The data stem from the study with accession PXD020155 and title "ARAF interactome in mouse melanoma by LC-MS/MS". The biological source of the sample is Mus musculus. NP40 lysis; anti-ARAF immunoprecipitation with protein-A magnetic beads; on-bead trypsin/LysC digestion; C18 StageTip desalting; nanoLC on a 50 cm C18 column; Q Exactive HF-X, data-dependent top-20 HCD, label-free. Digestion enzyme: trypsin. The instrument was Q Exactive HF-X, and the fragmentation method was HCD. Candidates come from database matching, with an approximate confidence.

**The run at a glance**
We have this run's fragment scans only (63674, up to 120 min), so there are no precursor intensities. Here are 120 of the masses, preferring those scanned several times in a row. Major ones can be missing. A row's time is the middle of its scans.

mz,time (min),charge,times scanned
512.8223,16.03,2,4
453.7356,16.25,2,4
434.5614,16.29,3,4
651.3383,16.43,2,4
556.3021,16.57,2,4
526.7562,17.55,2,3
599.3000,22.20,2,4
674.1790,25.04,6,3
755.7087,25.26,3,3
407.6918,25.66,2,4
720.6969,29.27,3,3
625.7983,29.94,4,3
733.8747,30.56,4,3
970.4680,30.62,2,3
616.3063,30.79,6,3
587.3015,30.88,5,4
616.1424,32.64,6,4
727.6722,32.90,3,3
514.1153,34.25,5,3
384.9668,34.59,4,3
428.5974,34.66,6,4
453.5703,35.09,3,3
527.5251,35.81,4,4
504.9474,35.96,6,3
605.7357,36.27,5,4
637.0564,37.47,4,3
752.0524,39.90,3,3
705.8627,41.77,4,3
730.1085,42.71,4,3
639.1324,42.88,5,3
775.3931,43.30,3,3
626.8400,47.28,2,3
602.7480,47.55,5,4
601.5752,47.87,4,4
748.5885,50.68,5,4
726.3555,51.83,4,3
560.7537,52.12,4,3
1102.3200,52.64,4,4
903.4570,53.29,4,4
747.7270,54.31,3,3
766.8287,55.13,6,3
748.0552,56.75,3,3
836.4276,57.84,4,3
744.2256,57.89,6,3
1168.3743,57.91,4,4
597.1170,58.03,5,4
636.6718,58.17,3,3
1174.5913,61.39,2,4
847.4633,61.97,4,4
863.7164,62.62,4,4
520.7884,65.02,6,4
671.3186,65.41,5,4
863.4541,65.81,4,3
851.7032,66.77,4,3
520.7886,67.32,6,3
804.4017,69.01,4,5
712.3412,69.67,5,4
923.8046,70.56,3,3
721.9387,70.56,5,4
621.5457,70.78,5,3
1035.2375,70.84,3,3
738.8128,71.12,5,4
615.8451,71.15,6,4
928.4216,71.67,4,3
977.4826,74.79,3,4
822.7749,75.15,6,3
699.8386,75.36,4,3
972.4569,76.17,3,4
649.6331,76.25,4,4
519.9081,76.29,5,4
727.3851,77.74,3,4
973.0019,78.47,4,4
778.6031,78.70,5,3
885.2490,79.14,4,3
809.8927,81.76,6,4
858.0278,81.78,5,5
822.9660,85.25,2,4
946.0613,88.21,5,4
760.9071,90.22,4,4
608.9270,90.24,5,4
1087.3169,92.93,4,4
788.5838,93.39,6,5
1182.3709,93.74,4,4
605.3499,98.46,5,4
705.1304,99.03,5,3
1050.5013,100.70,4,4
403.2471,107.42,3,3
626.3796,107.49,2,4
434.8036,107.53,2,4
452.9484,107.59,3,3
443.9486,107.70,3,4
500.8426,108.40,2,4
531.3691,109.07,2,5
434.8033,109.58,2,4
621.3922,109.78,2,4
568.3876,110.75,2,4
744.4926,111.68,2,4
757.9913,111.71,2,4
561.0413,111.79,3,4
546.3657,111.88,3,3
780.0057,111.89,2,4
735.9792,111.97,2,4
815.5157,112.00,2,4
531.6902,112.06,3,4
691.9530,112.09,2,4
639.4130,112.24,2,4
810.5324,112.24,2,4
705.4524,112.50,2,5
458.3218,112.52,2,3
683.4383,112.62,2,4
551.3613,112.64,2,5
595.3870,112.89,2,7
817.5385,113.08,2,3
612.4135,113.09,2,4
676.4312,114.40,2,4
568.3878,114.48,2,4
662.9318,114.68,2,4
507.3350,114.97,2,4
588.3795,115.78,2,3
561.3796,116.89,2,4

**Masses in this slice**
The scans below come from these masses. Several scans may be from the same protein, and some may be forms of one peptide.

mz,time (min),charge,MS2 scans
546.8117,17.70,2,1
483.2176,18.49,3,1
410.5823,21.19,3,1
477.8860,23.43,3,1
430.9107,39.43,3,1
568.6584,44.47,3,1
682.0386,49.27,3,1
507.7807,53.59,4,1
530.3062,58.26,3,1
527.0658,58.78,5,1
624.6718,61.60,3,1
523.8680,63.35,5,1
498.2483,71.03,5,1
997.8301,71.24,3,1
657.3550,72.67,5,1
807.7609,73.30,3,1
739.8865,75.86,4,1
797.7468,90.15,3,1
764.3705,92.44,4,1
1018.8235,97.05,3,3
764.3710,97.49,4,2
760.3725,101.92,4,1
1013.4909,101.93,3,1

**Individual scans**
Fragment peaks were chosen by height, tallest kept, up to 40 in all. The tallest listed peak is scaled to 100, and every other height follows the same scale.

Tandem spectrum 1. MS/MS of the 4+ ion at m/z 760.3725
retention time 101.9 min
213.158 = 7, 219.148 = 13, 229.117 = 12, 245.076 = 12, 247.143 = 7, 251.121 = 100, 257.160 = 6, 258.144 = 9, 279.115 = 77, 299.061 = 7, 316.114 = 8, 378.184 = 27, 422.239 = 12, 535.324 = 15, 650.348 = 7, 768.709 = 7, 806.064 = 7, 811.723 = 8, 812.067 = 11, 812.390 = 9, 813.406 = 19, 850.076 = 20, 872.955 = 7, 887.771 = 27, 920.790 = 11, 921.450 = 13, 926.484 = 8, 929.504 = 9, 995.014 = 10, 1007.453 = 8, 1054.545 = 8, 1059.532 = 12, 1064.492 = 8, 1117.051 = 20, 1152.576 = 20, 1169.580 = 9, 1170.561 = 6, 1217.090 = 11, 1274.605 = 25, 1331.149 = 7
Interpretation: MFVLDEADEMLSRGFKDQIYDIFQK - 99%
Peaks accounted for: 422.239 = y3, 535.324 = y4, 650.348 = y5, 813.406 = y6, 926.484 = y7, 1054.545 = y8, 1169.580 = y9, 872.955 = y14 2+, 929.504 = y15 2+, 995.014 = y16 2+, 1059.532 = y17 2+, 1117.051 = y18 2+, 1152.576 = y19 2+, 768.709 = y19 3+, 1217.090 = y20 2+, 811.723 = y20 3+, 1274.605 = y21 2+, 850.076 = y21 3+, 1331.149 = y22 2+, 887.771 = y22 3+, 920.790 = y23 3+, 279.115 = b2, 378.184 = b3, 257.160 = y2-H2O, 258.144 = y2-NH3, 251.121 = a2, 213.158 = int VL, 219.148 = int FV-CO, 229.117 = int LD, 245.076 = int DE, 247.143 = int FV, 316.114 = int DEA

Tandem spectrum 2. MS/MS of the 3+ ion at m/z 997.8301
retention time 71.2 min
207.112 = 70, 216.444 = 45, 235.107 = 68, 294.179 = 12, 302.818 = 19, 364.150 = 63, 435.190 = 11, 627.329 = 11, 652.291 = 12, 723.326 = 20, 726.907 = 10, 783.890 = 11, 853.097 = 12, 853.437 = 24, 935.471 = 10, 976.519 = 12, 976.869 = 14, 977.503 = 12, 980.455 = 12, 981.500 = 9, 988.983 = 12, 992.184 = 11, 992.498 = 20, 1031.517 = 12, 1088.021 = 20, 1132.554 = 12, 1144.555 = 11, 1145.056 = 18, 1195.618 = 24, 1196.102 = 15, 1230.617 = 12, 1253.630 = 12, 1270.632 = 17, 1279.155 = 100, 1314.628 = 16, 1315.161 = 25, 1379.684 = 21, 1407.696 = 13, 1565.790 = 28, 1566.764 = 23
Interpretation: SFEAPATINSASLHPEKEFLVAGGEDFK - 90%
Peaks accounted for: 294.179 = y2, 652.291 = y6, 723.326 = y7, 935.471 = y9, 1565.790 = y14, 1088.021 = y20 2+, 1230.617 = y23 2+, 1279.155 = y24 2+, 235.107 = b2, 364.150 = b3, 435.190 = b4, 1270.632 = y24-NH3 2+, 207.112 = a2

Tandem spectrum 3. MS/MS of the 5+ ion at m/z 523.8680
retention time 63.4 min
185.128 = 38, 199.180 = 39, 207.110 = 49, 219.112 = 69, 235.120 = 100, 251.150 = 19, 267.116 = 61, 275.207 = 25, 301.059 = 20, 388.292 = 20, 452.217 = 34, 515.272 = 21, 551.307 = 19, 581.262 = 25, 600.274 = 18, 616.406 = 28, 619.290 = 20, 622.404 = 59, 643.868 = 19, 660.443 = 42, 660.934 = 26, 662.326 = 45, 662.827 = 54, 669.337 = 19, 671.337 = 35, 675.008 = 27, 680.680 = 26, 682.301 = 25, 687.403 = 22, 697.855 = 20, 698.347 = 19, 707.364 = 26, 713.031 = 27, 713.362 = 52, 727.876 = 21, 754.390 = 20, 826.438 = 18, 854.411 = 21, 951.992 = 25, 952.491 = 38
Interpretation: LAYMPHTFFIGDHANMFPHLKK - 90%
Peaks accounted for: 275.207 = y2, 388.292 = y3, 622.404 = y5, 669.337 = y11 2+, 697.855 = y12 2+, 754.390 = y13 2+, 951.992 = y16 2+, 680.680 = y17 3+, 713.031 = y18 3+, 185.128 = b2, 713.362 = y18 3+ isotope, 952.491 = y16 2+ isotope

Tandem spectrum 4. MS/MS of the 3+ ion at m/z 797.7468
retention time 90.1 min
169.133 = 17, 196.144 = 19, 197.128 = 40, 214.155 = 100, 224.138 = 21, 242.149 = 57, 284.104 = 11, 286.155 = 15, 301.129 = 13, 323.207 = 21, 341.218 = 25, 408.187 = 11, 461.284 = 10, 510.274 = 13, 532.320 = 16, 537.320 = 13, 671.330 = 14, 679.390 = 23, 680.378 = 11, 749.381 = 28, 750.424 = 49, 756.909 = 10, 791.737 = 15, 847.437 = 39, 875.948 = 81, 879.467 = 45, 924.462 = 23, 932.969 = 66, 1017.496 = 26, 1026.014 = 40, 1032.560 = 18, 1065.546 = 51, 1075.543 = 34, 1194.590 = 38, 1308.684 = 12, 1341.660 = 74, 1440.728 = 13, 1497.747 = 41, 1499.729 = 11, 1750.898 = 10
Interpretation: QIVWNGPVGVFEWEAFARGTK - 99%
Peaks accounted for: 461.284 = y4, 532.320 = y5, 679.390 = y6, 750.424 = y7, 879.467 = y8, 1065.546 = y9, 1194.590 = y10, 1341.660 = y11, 671.330 = y11 2+, 1440.728 = y12, 1497.747 = y13, 749.381 = y13 2+, 847.437 = y15 2+, 1750.898 = y16, 875.948 = y16 2+, 932.969 = y17 2+, 1026.014 = y18 2+, 1075.543 = y19 2+, 242.149 = b2, 341.218 = b3, 924.462 = y17-NH3 2+, 1017.496 = y18-NH3 2+, 224.138 = b2-H2O, 323.207 = b3-H2O, 510.274 = b4-NH3, 1032.560 = b10-H2O, 1308.684 = b12-H2O, 214.155 = a2, 791.737 = precursor-H2O 3+, 169.133 = int PV-CO, 197.128 = int PV, 286.155 = int VW, 301.129 = int WN

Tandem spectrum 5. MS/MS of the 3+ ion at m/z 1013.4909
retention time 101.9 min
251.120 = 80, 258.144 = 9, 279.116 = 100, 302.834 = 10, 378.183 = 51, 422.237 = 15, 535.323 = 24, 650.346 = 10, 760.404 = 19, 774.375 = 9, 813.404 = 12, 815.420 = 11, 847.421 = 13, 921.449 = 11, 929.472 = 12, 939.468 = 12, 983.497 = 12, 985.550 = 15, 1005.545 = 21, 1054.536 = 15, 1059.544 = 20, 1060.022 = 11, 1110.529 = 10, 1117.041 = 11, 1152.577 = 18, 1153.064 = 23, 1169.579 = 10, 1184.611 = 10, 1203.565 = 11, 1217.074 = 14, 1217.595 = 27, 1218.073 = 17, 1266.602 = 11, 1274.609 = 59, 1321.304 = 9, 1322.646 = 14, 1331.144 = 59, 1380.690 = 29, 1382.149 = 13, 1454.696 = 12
Same neutral mass as scan 1, in a different charge state and at about the same time. Shared peaks include that scan's y8, y9, y17 2+, y18 2+, y19 2+, y20 2+, y21 2+ and y22 2+.
Interpretation: MFVLDEADEMLSRGFKDQIYDIFQK - 99%
Peaks accounted for: 422.237 = y3, 535.323 = y4, 650.346 = y5, 813.404 = y6, 1054.536 = y8, 1169.579 = y9, 1059.544 = y17 2+, 1117.041 = y18 2+, 1152.577 = y19 2+, 1217.074 = y20 2+, 1274.609 = y21 2+, 1331.144 = y22 2+, 1380.690 = y23 2+, 279.116 = b2, 378.183 = b3, 258.144 = y2-NH3, 1322.646 = y22-NH3 2+, 251.120 = a2

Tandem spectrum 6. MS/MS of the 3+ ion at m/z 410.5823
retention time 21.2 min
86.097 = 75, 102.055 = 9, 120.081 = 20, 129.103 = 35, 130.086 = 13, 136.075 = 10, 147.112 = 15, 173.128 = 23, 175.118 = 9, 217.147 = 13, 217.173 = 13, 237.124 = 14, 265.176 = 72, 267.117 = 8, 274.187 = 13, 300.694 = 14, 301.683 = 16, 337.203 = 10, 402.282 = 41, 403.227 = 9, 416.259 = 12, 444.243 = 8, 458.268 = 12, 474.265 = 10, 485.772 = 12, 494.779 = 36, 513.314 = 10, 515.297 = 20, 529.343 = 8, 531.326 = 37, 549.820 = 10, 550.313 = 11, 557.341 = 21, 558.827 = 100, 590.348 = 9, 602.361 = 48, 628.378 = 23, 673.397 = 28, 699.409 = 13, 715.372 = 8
Interpretation: ISRTVAAEVRK - 99%
Peaks accounted for: 147.112 = y1, 402.282 = y3, 531.326 = y4, 602.361 = y5, 301.683 = y5 2+, 673.397 = y6, 337.203 = y6 2+, 558.827 = y10 2+, 458.268 = b4, 557.341 = b5, 628.378 = b6, 699.409 = b7, 129.103 = y1-H2O, 130.086 = y1-NH3, 513.314 = y4-H2O, 549.820 = y10-H2O 2+, 550.313 = y10-NH3 2+, 173.128 = a2, 529.343 = a5, 86.097 = immonium L/I, 102.055 = immonium E

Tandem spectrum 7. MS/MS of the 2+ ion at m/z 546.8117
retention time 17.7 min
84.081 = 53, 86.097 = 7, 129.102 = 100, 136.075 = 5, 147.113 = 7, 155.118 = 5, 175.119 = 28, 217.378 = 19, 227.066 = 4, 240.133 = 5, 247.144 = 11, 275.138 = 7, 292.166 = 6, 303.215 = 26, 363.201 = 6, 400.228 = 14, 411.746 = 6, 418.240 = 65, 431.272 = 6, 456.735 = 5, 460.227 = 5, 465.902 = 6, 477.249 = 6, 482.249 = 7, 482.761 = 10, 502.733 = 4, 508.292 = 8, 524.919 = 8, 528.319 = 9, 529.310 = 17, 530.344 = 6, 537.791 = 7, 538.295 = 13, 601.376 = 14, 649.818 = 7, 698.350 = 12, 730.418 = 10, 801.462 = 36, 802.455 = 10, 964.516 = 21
Interpretation: KYAEAVGRAK - 99%
Peaks accounted for: 147.113 = y1, 431.272 = y4, 530.344 = y5, 601.376 = y6, 730.418 = y7, 801.462 = y8, 964.516 = y9, 482.761 = y9 2+, 292.166 = b2, 363.201 = b3, 129.102 = y1-H2O, 275.138 = b2-NH3, 538.295 = precursor-NH3 2+, 84.081 = immonium K-NH3, 136.075 = immonium Y

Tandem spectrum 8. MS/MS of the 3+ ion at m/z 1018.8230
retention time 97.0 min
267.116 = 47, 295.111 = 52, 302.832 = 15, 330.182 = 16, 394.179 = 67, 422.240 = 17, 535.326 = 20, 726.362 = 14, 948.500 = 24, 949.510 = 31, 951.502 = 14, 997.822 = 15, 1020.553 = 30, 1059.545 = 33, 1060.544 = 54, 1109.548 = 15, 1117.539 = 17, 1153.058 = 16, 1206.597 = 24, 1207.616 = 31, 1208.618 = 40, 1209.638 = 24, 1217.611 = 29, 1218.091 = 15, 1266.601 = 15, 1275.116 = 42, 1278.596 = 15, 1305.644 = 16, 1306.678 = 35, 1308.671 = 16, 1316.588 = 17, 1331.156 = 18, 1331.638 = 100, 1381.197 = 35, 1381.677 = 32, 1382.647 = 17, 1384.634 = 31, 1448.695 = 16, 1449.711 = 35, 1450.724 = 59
Against scan 1, this peptide measures about 15.99 Da heavier. The peaks in common include scan 1's y3, y4, y17 2+ and y22 2+. Moved by the same mass: that scan's b3 to 394.179.
Interpretation: M(+15.99)FVLDEADEMLSRGFKDQIYDIFQK - 60%
Peaks accounted for: 422.240 = y3, 535.326 = y4, 1059.545 = y17 2+, 1331.156 = y22 2+, 295.111 = b2, 394.179 = b3, 330.182 = b3-CH4SO, 267.116 = a2

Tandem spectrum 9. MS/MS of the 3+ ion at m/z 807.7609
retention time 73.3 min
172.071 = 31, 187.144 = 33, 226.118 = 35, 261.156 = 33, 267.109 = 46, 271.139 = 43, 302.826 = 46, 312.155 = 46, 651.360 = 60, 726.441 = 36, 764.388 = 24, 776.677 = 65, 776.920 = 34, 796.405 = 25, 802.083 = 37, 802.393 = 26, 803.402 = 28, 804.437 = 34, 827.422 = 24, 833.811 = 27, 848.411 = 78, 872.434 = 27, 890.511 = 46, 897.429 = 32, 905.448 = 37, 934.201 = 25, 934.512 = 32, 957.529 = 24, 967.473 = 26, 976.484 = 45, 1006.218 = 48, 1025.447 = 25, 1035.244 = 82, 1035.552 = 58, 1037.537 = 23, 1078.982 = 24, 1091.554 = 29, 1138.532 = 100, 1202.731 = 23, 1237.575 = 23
Interpretation: NGVKITLPVDFVTADKFDENAK - 60%
Peaks accounted for: 1138.532 = y10, 848.411 = y15 2+, 172.071 = b2, 271.139 = b3, 726.441 = b7, 776.920 = b15-H2O 2+, 802.083 = precursor-NH3 3+, 312.155 = int PVD

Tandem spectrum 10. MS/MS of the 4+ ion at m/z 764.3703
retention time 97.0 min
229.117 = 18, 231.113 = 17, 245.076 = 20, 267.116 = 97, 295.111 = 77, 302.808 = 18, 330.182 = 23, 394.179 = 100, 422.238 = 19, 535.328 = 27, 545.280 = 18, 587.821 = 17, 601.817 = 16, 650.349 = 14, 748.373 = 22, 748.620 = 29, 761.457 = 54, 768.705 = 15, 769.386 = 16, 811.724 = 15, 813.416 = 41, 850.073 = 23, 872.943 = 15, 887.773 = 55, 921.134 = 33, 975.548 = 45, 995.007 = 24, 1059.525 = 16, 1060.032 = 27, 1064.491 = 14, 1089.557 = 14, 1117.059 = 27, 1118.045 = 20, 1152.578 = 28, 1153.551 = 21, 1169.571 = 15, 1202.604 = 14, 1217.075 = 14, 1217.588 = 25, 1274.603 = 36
Compared with scan 1, this peptide measures about 15.99 Da heavier. The peaks in common include that scan's y18 2+, y19 2+, y19 3+, y20 2+, y20 3+, y21 2+, y21 3+ and y22 3+. Shifted by that mass: that scan's b2 to 295.111, b3 to 394.179.
Interpretation: M(+15.99)FVLDEADEMLSRGFKDQIYDIFQK - 99%
Peaks accounted for: 422.238 = y3, 535.328 = y4, 650.349 = y5, 813.416 = y6, 1169.571 = y9, 872.943 = y14 2+, 995.007 = y16 2+, 1059.525 = y17 2+, 1117.059 = y18 2+, 1152.578 = y19 2+, 768.705 = y19 3+, 1217.075 = y20 2+, 811.724 = y20 3+, 1274.603 = y21 2+, 850.073 = y21 3+, 887.773 = y22 3+, 295.111 = b2, 394.179 = b3, 231.113 = b2-CH4SO, 330.182 = b3-CH4SO, 267.116 = a2, 748.373 = precursor-CH4SO 4+, 229.117 = int LD, 245.076 = int DE, 748.620 = precursor-CH4SO 4+ isotope, 1060.032 = y17 2+ isotope

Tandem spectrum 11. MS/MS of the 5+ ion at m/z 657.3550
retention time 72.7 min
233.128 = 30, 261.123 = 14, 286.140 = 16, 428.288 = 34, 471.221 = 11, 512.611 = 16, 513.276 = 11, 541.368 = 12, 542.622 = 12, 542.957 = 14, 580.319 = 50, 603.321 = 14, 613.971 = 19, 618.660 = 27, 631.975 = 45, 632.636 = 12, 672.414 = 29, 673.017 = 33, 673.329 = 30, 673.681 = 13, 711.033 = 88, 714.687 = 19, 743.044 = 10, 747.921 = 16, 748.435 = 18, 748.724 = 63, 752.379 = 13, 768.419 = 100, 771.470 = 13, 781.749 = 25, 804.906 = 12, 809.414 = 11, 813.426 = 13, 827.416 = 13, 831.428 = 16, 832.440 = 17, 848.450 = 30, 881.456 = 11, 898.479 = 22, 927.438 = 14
Interpretation: GIDVQQVSLVINYDLPTNRENYIHRIGR - 85%
Peaks accounted for: 813.426 = y13 2+, 542.622 = y13 3+, 580.319 = y14 3+, 618.660 = y15 3+, 673.017 = y16 3+, 711.033 = y17 3+, 748.724 = y18 3+, 781.749 = y19 3+, 848.450 = y21 3+, 286.140 = b3, 827.416 = b8, 809.414 = b8-H2O, 471.221 = int DVQQ, 542.957 = y13 3+ isotope

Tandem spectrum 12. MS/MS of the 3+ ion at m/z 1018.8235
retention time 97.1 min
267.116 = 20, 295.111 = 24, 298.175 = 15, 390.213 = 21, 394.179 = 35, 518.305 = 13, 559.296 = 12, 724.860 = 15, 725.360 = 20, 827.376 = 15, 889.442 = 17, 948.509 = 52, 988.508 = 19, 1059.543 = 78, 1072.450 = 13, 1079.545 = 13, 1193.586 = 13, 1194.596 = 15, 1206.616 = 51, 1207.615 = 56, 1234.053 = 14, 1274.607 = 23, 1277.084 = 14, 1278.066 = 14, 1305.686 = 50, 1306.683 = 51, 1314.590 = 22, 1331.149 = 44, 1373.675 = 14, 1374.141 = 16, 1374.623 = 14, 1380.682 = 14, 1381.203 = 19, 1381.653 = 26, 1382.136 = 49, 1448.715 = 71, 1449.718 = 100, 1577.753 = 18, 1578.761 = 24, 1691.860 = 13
The same neutral mass as scan 10, at another charge and at about the same time. The peaks in common include that scan's b2, b3, y17 2+ and y21 2+.
Interpretation: M(+15.99)FVLDEADEMLSRGFKDQIYDIFQK - 60%
Peaks accounted for: 1059.543 = y17 2+, 1274.607 = y21 2+, 1331.149 = y22 2+, 1380.682 = y23 2+, 295.111 = b2, 394.179 = b3, 1381.653 = b23-H2O 2+, 1382.136 = b23-NH3 2+, 267.116 = a2
Apparently also in the isolation window: KIGYNPDTVAFVPISGWNGDNMLEPSANMPWFKGWK [z=4] - 390.213 = y3, 889.442 = b8, 948.509 = y7, 988.508 = b9, 1079.545 = y8, 1193.586 = y9, 1206.616 = b11, 1305.686 = b12, 1448.715 = y12, 1577.753 = y13

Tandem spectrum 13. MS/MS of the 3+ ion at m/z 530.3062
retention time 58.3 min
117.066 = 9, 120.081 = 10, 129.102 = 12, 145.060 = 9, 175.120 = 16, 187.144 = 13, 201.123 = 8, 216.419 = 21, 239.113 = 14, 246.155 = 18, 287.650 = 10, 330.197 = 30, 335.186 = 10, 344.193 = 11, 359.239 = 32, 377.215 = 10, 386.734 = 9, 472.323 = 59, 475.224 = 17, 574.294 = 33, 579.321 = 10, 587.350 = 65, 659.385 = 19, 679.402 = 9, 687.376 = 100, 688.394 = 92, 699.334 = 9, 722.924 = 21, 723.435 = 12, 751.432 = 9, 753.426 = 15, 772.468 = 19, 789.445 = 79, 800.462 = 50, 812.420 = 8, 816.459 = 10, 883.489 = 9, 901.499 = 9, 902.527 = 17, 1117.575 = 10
Interpretation: SGSSRVLITTDLLAR - 99%
Peaks accounted for: 175.120 = y1, 246.155 = y2, 359.239 = y3, 472.323 = y4, 587.350 = y5, 688.394 = y6, 789.445 = y7, 902.527 = y8, 679.402 = y12 2+, 722.924 = y13 2+, 751.432 = y14 2+, 145.060 = b2, 475.224 = b5, 574.294 = b6, 287.650 = b6 2+, 687.376 = b7, 344.193 = b7 2+, 800.462 = b8, 901.499 = b9, 1117.575 = b11, 335.186 = b7-H2O 2+, 883.489 = b9-H2O, 117.066 = a2, 659.385 = a7, 772.468 = a8

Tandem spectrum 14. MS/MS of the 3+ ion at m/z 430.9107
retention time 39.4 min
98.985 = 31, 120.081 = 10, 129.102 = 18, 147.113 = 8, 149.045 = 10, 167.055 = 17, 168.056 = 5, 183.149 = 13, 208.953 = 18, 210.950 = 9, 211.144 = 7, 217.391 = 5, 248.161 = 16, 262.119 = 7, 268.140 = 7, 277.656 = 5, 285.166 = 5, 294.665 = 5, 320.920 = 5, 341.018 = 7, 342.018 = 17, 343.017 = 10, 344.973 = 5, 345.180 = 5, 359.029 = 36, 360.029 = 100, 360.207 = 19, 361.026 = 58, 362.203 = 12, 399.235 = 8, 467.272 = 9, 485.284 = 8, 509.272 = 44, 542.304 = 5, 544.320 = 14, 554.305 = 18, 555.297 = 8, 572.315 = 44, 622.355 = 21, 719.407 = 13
Interpretation: QRISSPLFNTK - 99%
Peaks accounted for: 147.113 = y1, 248.161 = y2, 362.203 = y3, 509.272 = y4, 622.355 = y5, 719.407 = y6, 360.207 = y6 2+, 285.166 = b2, 485.284 = b4, 572.315 = b5, 129.102 = y1-H2O, 345.180 = y3-NH3, 268.140 = b2-NH3, 467.272 = b4-H2O, 554.305 = b5-H2O, 277.656 = b5-H2O 2+, 544.320 = a5, 120.081 = immonium F

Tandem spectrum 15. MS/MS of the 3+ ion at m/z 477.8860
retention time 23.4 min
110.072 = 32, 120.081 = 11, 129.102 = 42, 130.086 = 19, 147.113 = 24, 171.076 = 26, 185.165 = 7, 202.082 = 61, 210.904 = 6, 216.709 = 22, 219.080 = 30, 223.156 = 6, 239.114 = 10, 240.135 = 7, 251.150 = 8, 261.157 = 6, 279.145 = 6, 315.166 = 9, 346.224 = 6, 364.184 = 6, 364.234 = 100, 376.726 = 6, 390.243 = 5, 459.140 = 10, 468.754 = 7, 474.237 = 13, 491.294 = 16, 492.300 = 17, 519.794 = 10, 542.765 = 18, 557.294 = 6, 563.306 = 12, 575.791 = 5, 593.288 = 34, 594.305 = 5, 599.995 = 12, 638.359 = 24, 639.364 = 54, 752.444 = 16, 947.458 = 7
Interpretation: DMTHWRQNSEK - 90%
Peaks accounted for: 147.113 = y1, 239.114 = y4 2+, 947.458 = y7, 474.237 = y7 2+, 542.765 = y8 2+, 593.288 = y9 2+, 129.102 = y1-H2O, 130.086 = y1-NH3, 219.080 = a2, 110.072 = immonium H
Apparently also in the isolation window: SNLFTSRK [z=2] - 202.082 = b2, 315.166 = b3, 390.243 = y3, 491.294 = y4, 638.359 = y5

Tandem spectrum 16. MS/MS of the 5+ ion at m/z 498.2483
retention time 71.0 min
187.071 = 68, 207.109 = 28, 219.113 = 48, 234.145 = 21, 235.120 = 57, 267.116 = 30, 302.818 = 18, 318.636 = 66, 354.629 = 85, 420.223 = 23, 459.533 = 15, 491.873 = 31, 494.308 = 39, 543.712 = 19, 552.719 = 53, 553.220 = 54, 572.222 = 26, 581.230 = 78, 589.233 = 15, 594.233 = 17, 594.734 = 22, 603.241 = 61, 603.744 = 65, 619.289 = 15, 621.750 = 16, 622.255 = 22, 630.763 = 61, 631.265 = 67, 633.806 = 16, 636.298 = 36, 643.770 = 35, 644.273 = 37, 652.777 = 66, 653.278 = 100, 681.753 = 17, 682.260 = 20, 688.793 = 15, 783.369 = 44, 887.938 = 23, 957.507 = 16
Relative to scan 3, the neutral mass is about 128.10 Da lighter. Moved by the same mass, divided by the ion's charge: that scan's y5 to 494.308 (y4 here), y12 2+ to 633.806 (y11 2+ here), y16 2+ to 887.938 (y15 2+ here).
Interpretation: LAYMPHTFFIGDHANMFPHLK - 60%
Peaks accounted for: 494.308 = y4, 957.507 = y8, 633.806 = y11 2+, 887.938 = y15 2+

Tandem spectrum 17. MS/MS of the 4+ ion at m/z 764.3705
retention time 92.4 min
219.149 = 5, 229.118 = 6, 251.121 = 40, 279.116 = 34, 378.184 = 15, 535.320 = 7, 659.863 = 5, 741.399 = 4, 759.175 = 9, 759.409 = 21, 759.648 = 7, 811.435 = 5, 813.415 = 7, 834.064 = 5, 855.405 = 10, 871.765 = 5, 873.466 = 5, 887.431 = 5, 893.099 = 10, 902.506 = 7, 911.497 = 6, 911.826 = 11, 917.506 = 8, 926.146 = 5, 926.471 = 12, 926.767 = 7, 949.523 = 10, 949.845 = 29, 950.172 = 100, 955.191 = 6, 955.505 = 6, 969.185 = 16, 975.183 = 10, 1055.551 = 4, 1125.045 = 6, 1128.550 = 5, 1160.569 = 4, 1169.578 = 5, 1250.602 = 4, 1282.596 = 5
The same precursor as scan 10, but 5 min earlier. A modification may sit on another residue here, which would move the fragments between the two sites. The peaks in common include scan 10's y4, y6 and y9.
Interpretation: MFVLDEADEM(+15.99)LSRGFKDQIYDIFQK - 90%
Peaks accounted for: 535.320 = y4, 813.415 = y6, 1169.578 = y9, 1125.045 = y18 2+, 1160.569 = y19 2+, 1282.596 = y21 2+, 855.405 = y21 3+, 893.099 = y22 3+, 279.116 = b2, 378.184 = b3, 1250.602 = y21-CH4SO 2+, 251.121 = a2

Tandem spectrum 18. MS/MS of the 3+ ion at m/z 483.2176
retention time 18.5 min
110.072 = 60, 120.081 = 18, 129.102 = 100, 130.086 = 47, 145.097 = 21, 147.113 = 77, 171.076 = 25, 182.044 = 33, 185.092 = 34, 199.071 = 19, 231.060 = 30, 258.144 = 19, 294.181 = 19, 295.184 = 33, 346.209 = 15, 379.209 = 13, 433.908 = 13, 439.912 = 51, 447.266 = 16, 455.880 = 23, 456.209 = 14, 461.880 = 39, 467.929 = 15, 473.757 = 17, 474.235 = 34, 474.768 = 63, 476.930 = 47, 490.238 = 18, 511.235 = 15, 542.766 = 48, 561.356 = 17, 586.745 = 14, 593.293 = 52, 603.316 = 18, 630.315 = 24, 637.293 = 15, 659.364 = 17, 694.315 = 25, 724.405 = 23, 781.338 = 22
Relative to scan 15, the neutral mass is about 15.99 Da heavier. Recurring here: that scan's y1, y7 2+, y8 2+ and y9 2+.
Interpretation: DM(+15.99)THWRQNSEK - 99%
Peaks accounted for: 147.113 = y1, 474.235 = y7 2+, 542.766 = y8 2+, 593.293 = y9 2+, 586.745 = b9 2+, 129.102 = y1-H2O, 130.086 = y1-NH3, 258.144 = y2-H2O, 199.071 = b2-CH4SO, 461.880 = precursor-CH4SO 3+, 110.072 = immonium H

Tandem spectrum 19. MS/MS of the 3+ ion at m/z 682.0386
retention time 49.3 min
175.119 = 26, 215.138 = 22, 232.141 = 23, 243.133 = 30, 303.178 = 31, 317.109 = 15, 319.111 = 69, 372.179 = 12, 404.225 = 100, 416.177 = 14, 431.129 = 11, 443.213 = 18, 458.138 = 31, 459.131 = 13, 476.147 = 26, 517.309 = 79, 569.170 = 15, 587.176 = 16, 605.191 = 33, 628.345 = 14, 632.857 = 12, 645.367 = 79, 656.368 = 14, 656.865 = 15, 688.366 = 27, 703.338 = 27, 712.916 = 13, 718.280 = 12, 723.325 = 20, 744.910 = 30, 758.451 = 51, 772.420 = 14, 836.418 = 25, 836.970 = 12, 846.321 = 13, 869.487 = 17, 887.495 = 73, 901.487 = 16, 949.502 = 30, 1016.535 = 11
Interpretation: LEEAILGSIGARQEM(+15.99)VRR - 90%
Peaks accounted for: 175.119 = y1, 688.366 = y12 2+, 744.910 = y13 2+, 836.970 = y15 2+, 901.487 = y16 2+, 243.133 = b2, 372.179 = b3, 443.213 = b4, 656.368 = y12-CH4SO 2+, 869.487 = y16-CH4SO 2+, 215.138 = a2, 656.865 = y12-CH4SO 2+ isotope

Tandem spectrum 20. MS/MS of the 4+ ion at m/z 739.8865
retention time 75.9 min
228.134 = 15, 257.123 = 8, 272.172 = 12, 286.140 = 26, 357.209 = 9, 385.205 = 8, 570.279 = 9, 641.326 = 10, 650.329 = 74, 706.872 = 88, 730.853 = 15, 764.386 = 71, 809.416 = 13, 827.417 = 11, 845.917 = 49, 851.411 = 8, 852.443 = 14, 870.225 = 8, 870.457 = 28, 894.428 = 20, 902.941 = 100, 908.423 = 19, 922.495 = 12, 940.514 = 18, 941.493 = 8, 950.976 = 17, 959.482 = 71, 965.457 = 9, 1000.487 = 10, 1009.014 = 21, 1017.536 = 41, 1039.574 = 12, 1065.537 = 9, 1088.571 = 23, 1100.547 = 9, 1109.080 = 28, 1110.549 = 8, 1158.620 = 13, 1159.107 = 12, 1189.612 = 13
Relative to scan 11, this peptide measures about 326.22 Da lighter. Shared peaks include that scan's b3 and b8. Shifted by that mass, divided by the ion's charge: scan 11's y13 2+ to 650.329 (y10 2+ here).
Interpretation: GIDVQQVSLVINYDLPTNRENYIHR - 99%
Peaks accounted for: 650.329 = y10 2+, 706.872 = y11 2+, 764.386 = y12 2+, 845.917 = y13 2+, 902.941 = y14 2+, 959.482 = y15 2+, 1009.014 = y16 2+, 1109.080 = y18 2+, 1158.620 = y19 2+, 286.140 = b3, 385.205 = b4, 641.326 = b6, 827.417 = b8, 940.514 = b9, 1039.574 = b10, 894.428 = y14-NH3 2+, 950.976 = y15-NH3 2+, 1000.487 = y16-NH3 2+, 1100.547 = y18-NH3 2+, 809.416 = b8-H2O, 922.495 = b9-H2O, 228.134 = int VQ, 257.123 = int QQ

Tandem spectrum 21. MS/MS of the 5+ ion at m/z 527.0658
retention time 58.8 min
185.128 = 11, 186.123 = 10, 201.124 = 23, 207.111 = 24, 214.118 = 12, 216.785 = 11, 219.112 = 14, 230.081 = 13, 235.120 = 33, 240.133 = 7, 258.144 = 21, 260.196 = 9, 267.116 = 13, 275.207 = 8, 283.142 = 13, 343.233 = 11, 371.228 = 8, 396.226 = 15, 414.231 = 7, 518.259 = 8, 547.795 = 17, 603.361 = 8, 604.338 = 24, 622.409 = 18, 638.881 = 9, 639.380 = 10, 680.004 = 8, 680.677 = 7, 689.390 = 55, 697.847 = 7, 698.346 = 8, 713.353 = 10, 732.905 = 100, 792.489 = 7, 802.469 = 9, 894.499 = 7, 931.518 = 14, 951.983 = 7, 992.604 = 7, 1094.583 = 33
Compared with scan 3, the neutral mass is about 15.99 Da heavier. Shared peaks include scan 3's b2, y2, y5, y12 2+, y16 2+ and y17 3+.
Interpretation: LAYM(+15.99)PHTFFIGDHANMFPHLKK - 85%
Peaks accounted for: 275.207 = y2, 622.409 = y5, 697.847 = y12 2+, 951.983 = y16 2+, 680.677 = y17 3+, 185.128 = b2, 698.346 = y12 2+ isotope

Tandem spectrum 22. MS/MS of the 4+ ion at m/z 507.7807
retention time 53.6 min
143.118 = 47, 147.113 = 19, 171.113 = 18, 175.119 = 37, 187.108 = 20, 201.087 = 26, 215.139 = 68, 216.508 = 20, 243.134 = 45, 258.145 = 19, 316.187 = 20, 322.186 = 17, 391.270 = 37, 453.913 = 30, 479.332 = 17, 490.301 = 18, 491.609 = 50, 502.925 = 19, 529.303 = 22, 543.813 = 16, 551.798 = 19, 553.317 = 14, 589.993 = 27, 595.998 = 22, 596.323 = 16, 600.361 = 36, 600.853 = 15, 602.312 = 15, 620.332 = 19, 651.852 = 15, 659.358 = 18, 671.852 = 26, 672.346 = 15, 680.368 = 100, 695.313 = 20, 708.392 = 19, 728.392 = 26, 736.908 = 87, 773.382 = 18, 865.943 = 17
Compared with scan 19, the neutral mass is about 16.00 Da lighter. Recurring here: scan 19's b2 and y1. Moved by the same mass, divided by the ion's charge: that scan's y12 2+ to 680.368, y13 2+ to 736.908.
Interpretation: LEEAILGSIGARQEMVRR - 90%
Peaks accounted for: 175.119 = y1, 551.798 = y9 2+, 651.852 = y11 2+, 680.368 = y12 2+, 453.913 = y12 3+, 736.908 = y13 2+, 491.609 = y13 3+, 529.303 = y14 3+, 595.998 = y16 3+, 243.134 = b2, 671.852 = y12-NH3 2+, 728.392 = y13-NH3 2+, 708.392 = b7-H2O, 215.139 = a2, 143.118 = int LG-CO, 171.113 = int LG, 201.087 = int EA, 258.145 = int LGS

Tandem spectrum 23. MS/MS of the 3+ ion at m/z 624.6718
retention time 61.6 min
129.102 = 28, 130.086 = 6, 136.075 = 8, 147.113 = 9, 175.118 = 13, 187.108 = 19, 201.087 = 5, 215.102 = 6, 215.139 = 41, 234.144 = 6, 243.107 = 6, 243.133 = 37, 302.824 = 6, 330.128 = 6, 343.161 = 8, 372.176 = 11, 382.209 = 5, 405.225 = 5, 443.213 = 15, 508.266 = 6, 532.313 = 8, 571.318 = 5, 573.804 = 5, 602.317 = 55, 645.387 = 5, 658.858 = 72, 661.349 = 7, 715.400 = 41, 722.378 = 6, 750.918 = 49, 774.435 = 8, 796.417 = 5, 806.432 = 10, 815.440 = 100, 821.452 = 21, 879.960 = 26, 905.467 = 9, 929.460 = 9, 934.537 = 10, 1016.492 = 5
Against scan 22, this peptide measures about 156.10 Da lighter. Recurring here: scan 22's b2 and y1. Shifted by that mass, divided by the ion's charge: that scan's y11 2+ to 573.804 (y10 2+ here), y12 2+ to 602.317 (y11 2+ here), y13 2+ to 658.858 (y12 2+ here).
Interpretation: LEEAILGSIGARQEMVR - 99%
Peaks accounted for: 175.118 = y1, 405.225 = y3, 573.804 = y10 2+, 602.317 = y11 2+, 658.858 = y12 2+, 715.400 = y13 2+, 750.918 = y14 2+, 815.440 = y15 2+, 879.960 = y16 2+, 243.133 = b2, 372.176 = b3, 443.213 = b4, 929.460 = y8-NH3, 806.432 = y15-H2O 2+, 215.139 = a2, 201.087 = int EA, 330.128 = int EEA

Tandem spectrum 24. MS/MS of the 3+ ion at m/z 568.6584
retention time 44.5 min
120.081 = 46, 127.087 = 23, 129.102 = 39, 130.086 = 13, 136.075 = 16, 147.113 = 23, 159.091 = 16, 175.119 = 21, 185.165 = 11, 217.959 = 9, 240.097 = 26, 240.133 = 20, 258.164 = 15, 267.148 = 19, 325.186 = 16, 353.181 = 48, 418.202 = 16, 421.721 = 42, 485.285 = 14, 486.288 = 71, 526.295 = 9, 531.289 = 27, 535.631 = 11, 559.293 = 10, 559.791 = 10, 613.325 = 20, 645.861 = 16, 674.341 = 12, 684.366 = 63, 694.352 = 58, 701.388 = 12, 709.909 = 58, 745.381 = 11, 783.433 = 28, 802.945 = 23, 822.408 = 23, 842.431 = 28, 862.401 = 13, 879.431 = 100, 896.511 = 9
Interpretation: VWKQRISSPLFNTK - 90%
Peaks accounted for: 147.113 = y1, 645.861 = y11 2+, 709.909 = y12 2+, 802.945 = y13 2+, 535.631 = y13 3+, 129.102 = y1-H2O, 130.086 = y1-NH3, 701.388 = y6-H2O, 258.164 = a2, 485.285 = int QRIS, 120.081 = immonium F, 159.091 = immonium W

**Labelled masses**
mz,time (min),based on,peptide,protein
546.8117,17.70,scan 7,KYAEAVGRAK,Pgk1
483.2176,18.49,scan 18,DM(+15.99)THWRQNSEK,Dock7
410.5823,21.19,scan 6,ISRTVAAEVRK,Dock7
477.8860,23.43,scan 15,DMTHWRQNSEK,Dock7
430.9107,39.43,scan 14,QRISSPLFNTK,Ogt
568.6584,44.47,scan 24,VWKQRISSPLFNTK,Ogt
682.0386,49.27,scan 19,LEEAILGSIGARQEM(+15.99)VRR,Dock7
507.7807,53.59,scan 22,LEEAILGSIGARQEMVRR,Dock7
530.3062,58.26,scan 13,SGSSRVLITTDLLAR,Eif4a1 (or a close relative)
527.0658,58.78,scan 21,LAYM(+15.99)PHTFFIGDHANMFPHLKK,Ogt
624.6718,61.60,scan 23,LEEAILGSIGARQEMVR,Dock7
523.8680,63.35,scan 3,LAYMPHTFFIGDHANMFPHLKK,Ogt
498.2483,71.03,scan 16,LAYMPHTFFIGDHANMFPHLK (uncertain),"Ogt, if the peptide is right"
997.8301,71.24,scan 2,SFEAPATINSASLHPEKEFLVAGGEDFK,Strap
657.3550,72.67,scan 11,GIDVQQVSLVINYDLPTNRENYIHRIGR,Eif4a1 (or a close relative)
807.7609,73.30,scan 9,NGVKITLPVDFVTADKFDENAK (uncertain),"Pgk1, if the peptide is right"
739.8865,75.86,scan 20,GIDVQQVSLVINYDLPTNRENYIHR,Eif4a1 (or a close relative)
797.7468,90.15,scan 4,QIVWNGPVGVFEWEAFARGTK,Pgk1
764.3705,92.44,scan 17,MFVLDEADEM(+15.99)LSRGFKDQIYDIFQK,Eif4a1
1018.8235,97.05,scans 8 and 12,M(+15.99)FVLDEADEMLSRGFKDQIYDIFQK (uncertain),"Eif4a1, if the peptide is right"
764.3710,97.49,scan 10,M(+15.99)FVLDEADEMLSRGFKDQIYDIFQK,Eif4a1
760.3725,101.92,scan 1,MFVLDEADEMLSRGFKDQIYDIFQK,Eif4a1
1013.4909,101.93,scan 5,MFVLDEADEMLSRGFKDQIYDIFQK,Eif4a1

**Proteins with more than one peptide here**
- Scans 1, 5, 10, 11, 13, 17 and 20: 4 peptides of Eukaryotic initiation factor 4A-I (Eif4a1, P60843). These scans cover residues 178-202 and 320-362 of its 406 residues. 3 of the peptides could also come from a close relative. Scans 8 and 12 may belong here too.
- Scans 3, 14, 21 and 24: 3 peptides of UDP-N-acetylglucosamine--peptide N-acetylglucosaminyltransferase 110 kDa subunit (Ogt, Q8CGY8). These scans cover residues 696-717 and 997-1010 of its 1046 residues. Scan 16 may belong here too.
- Scans 4 and 7: 2 peptides of Phosphoglycerate kinase 1 (Pgk1, P09411). These scans cover residues 323-353 of its 417 residues. Scan 9 may belong here too.
- Scans 6, 15, 18, 19, 22 and 23: 4 peptides of Dedicator of cytokinesis protein 7 (Dock7, Q8R1A4). These scans cover residues 11-21, 1395-1412 and 1437-1447 of its 2130 residues.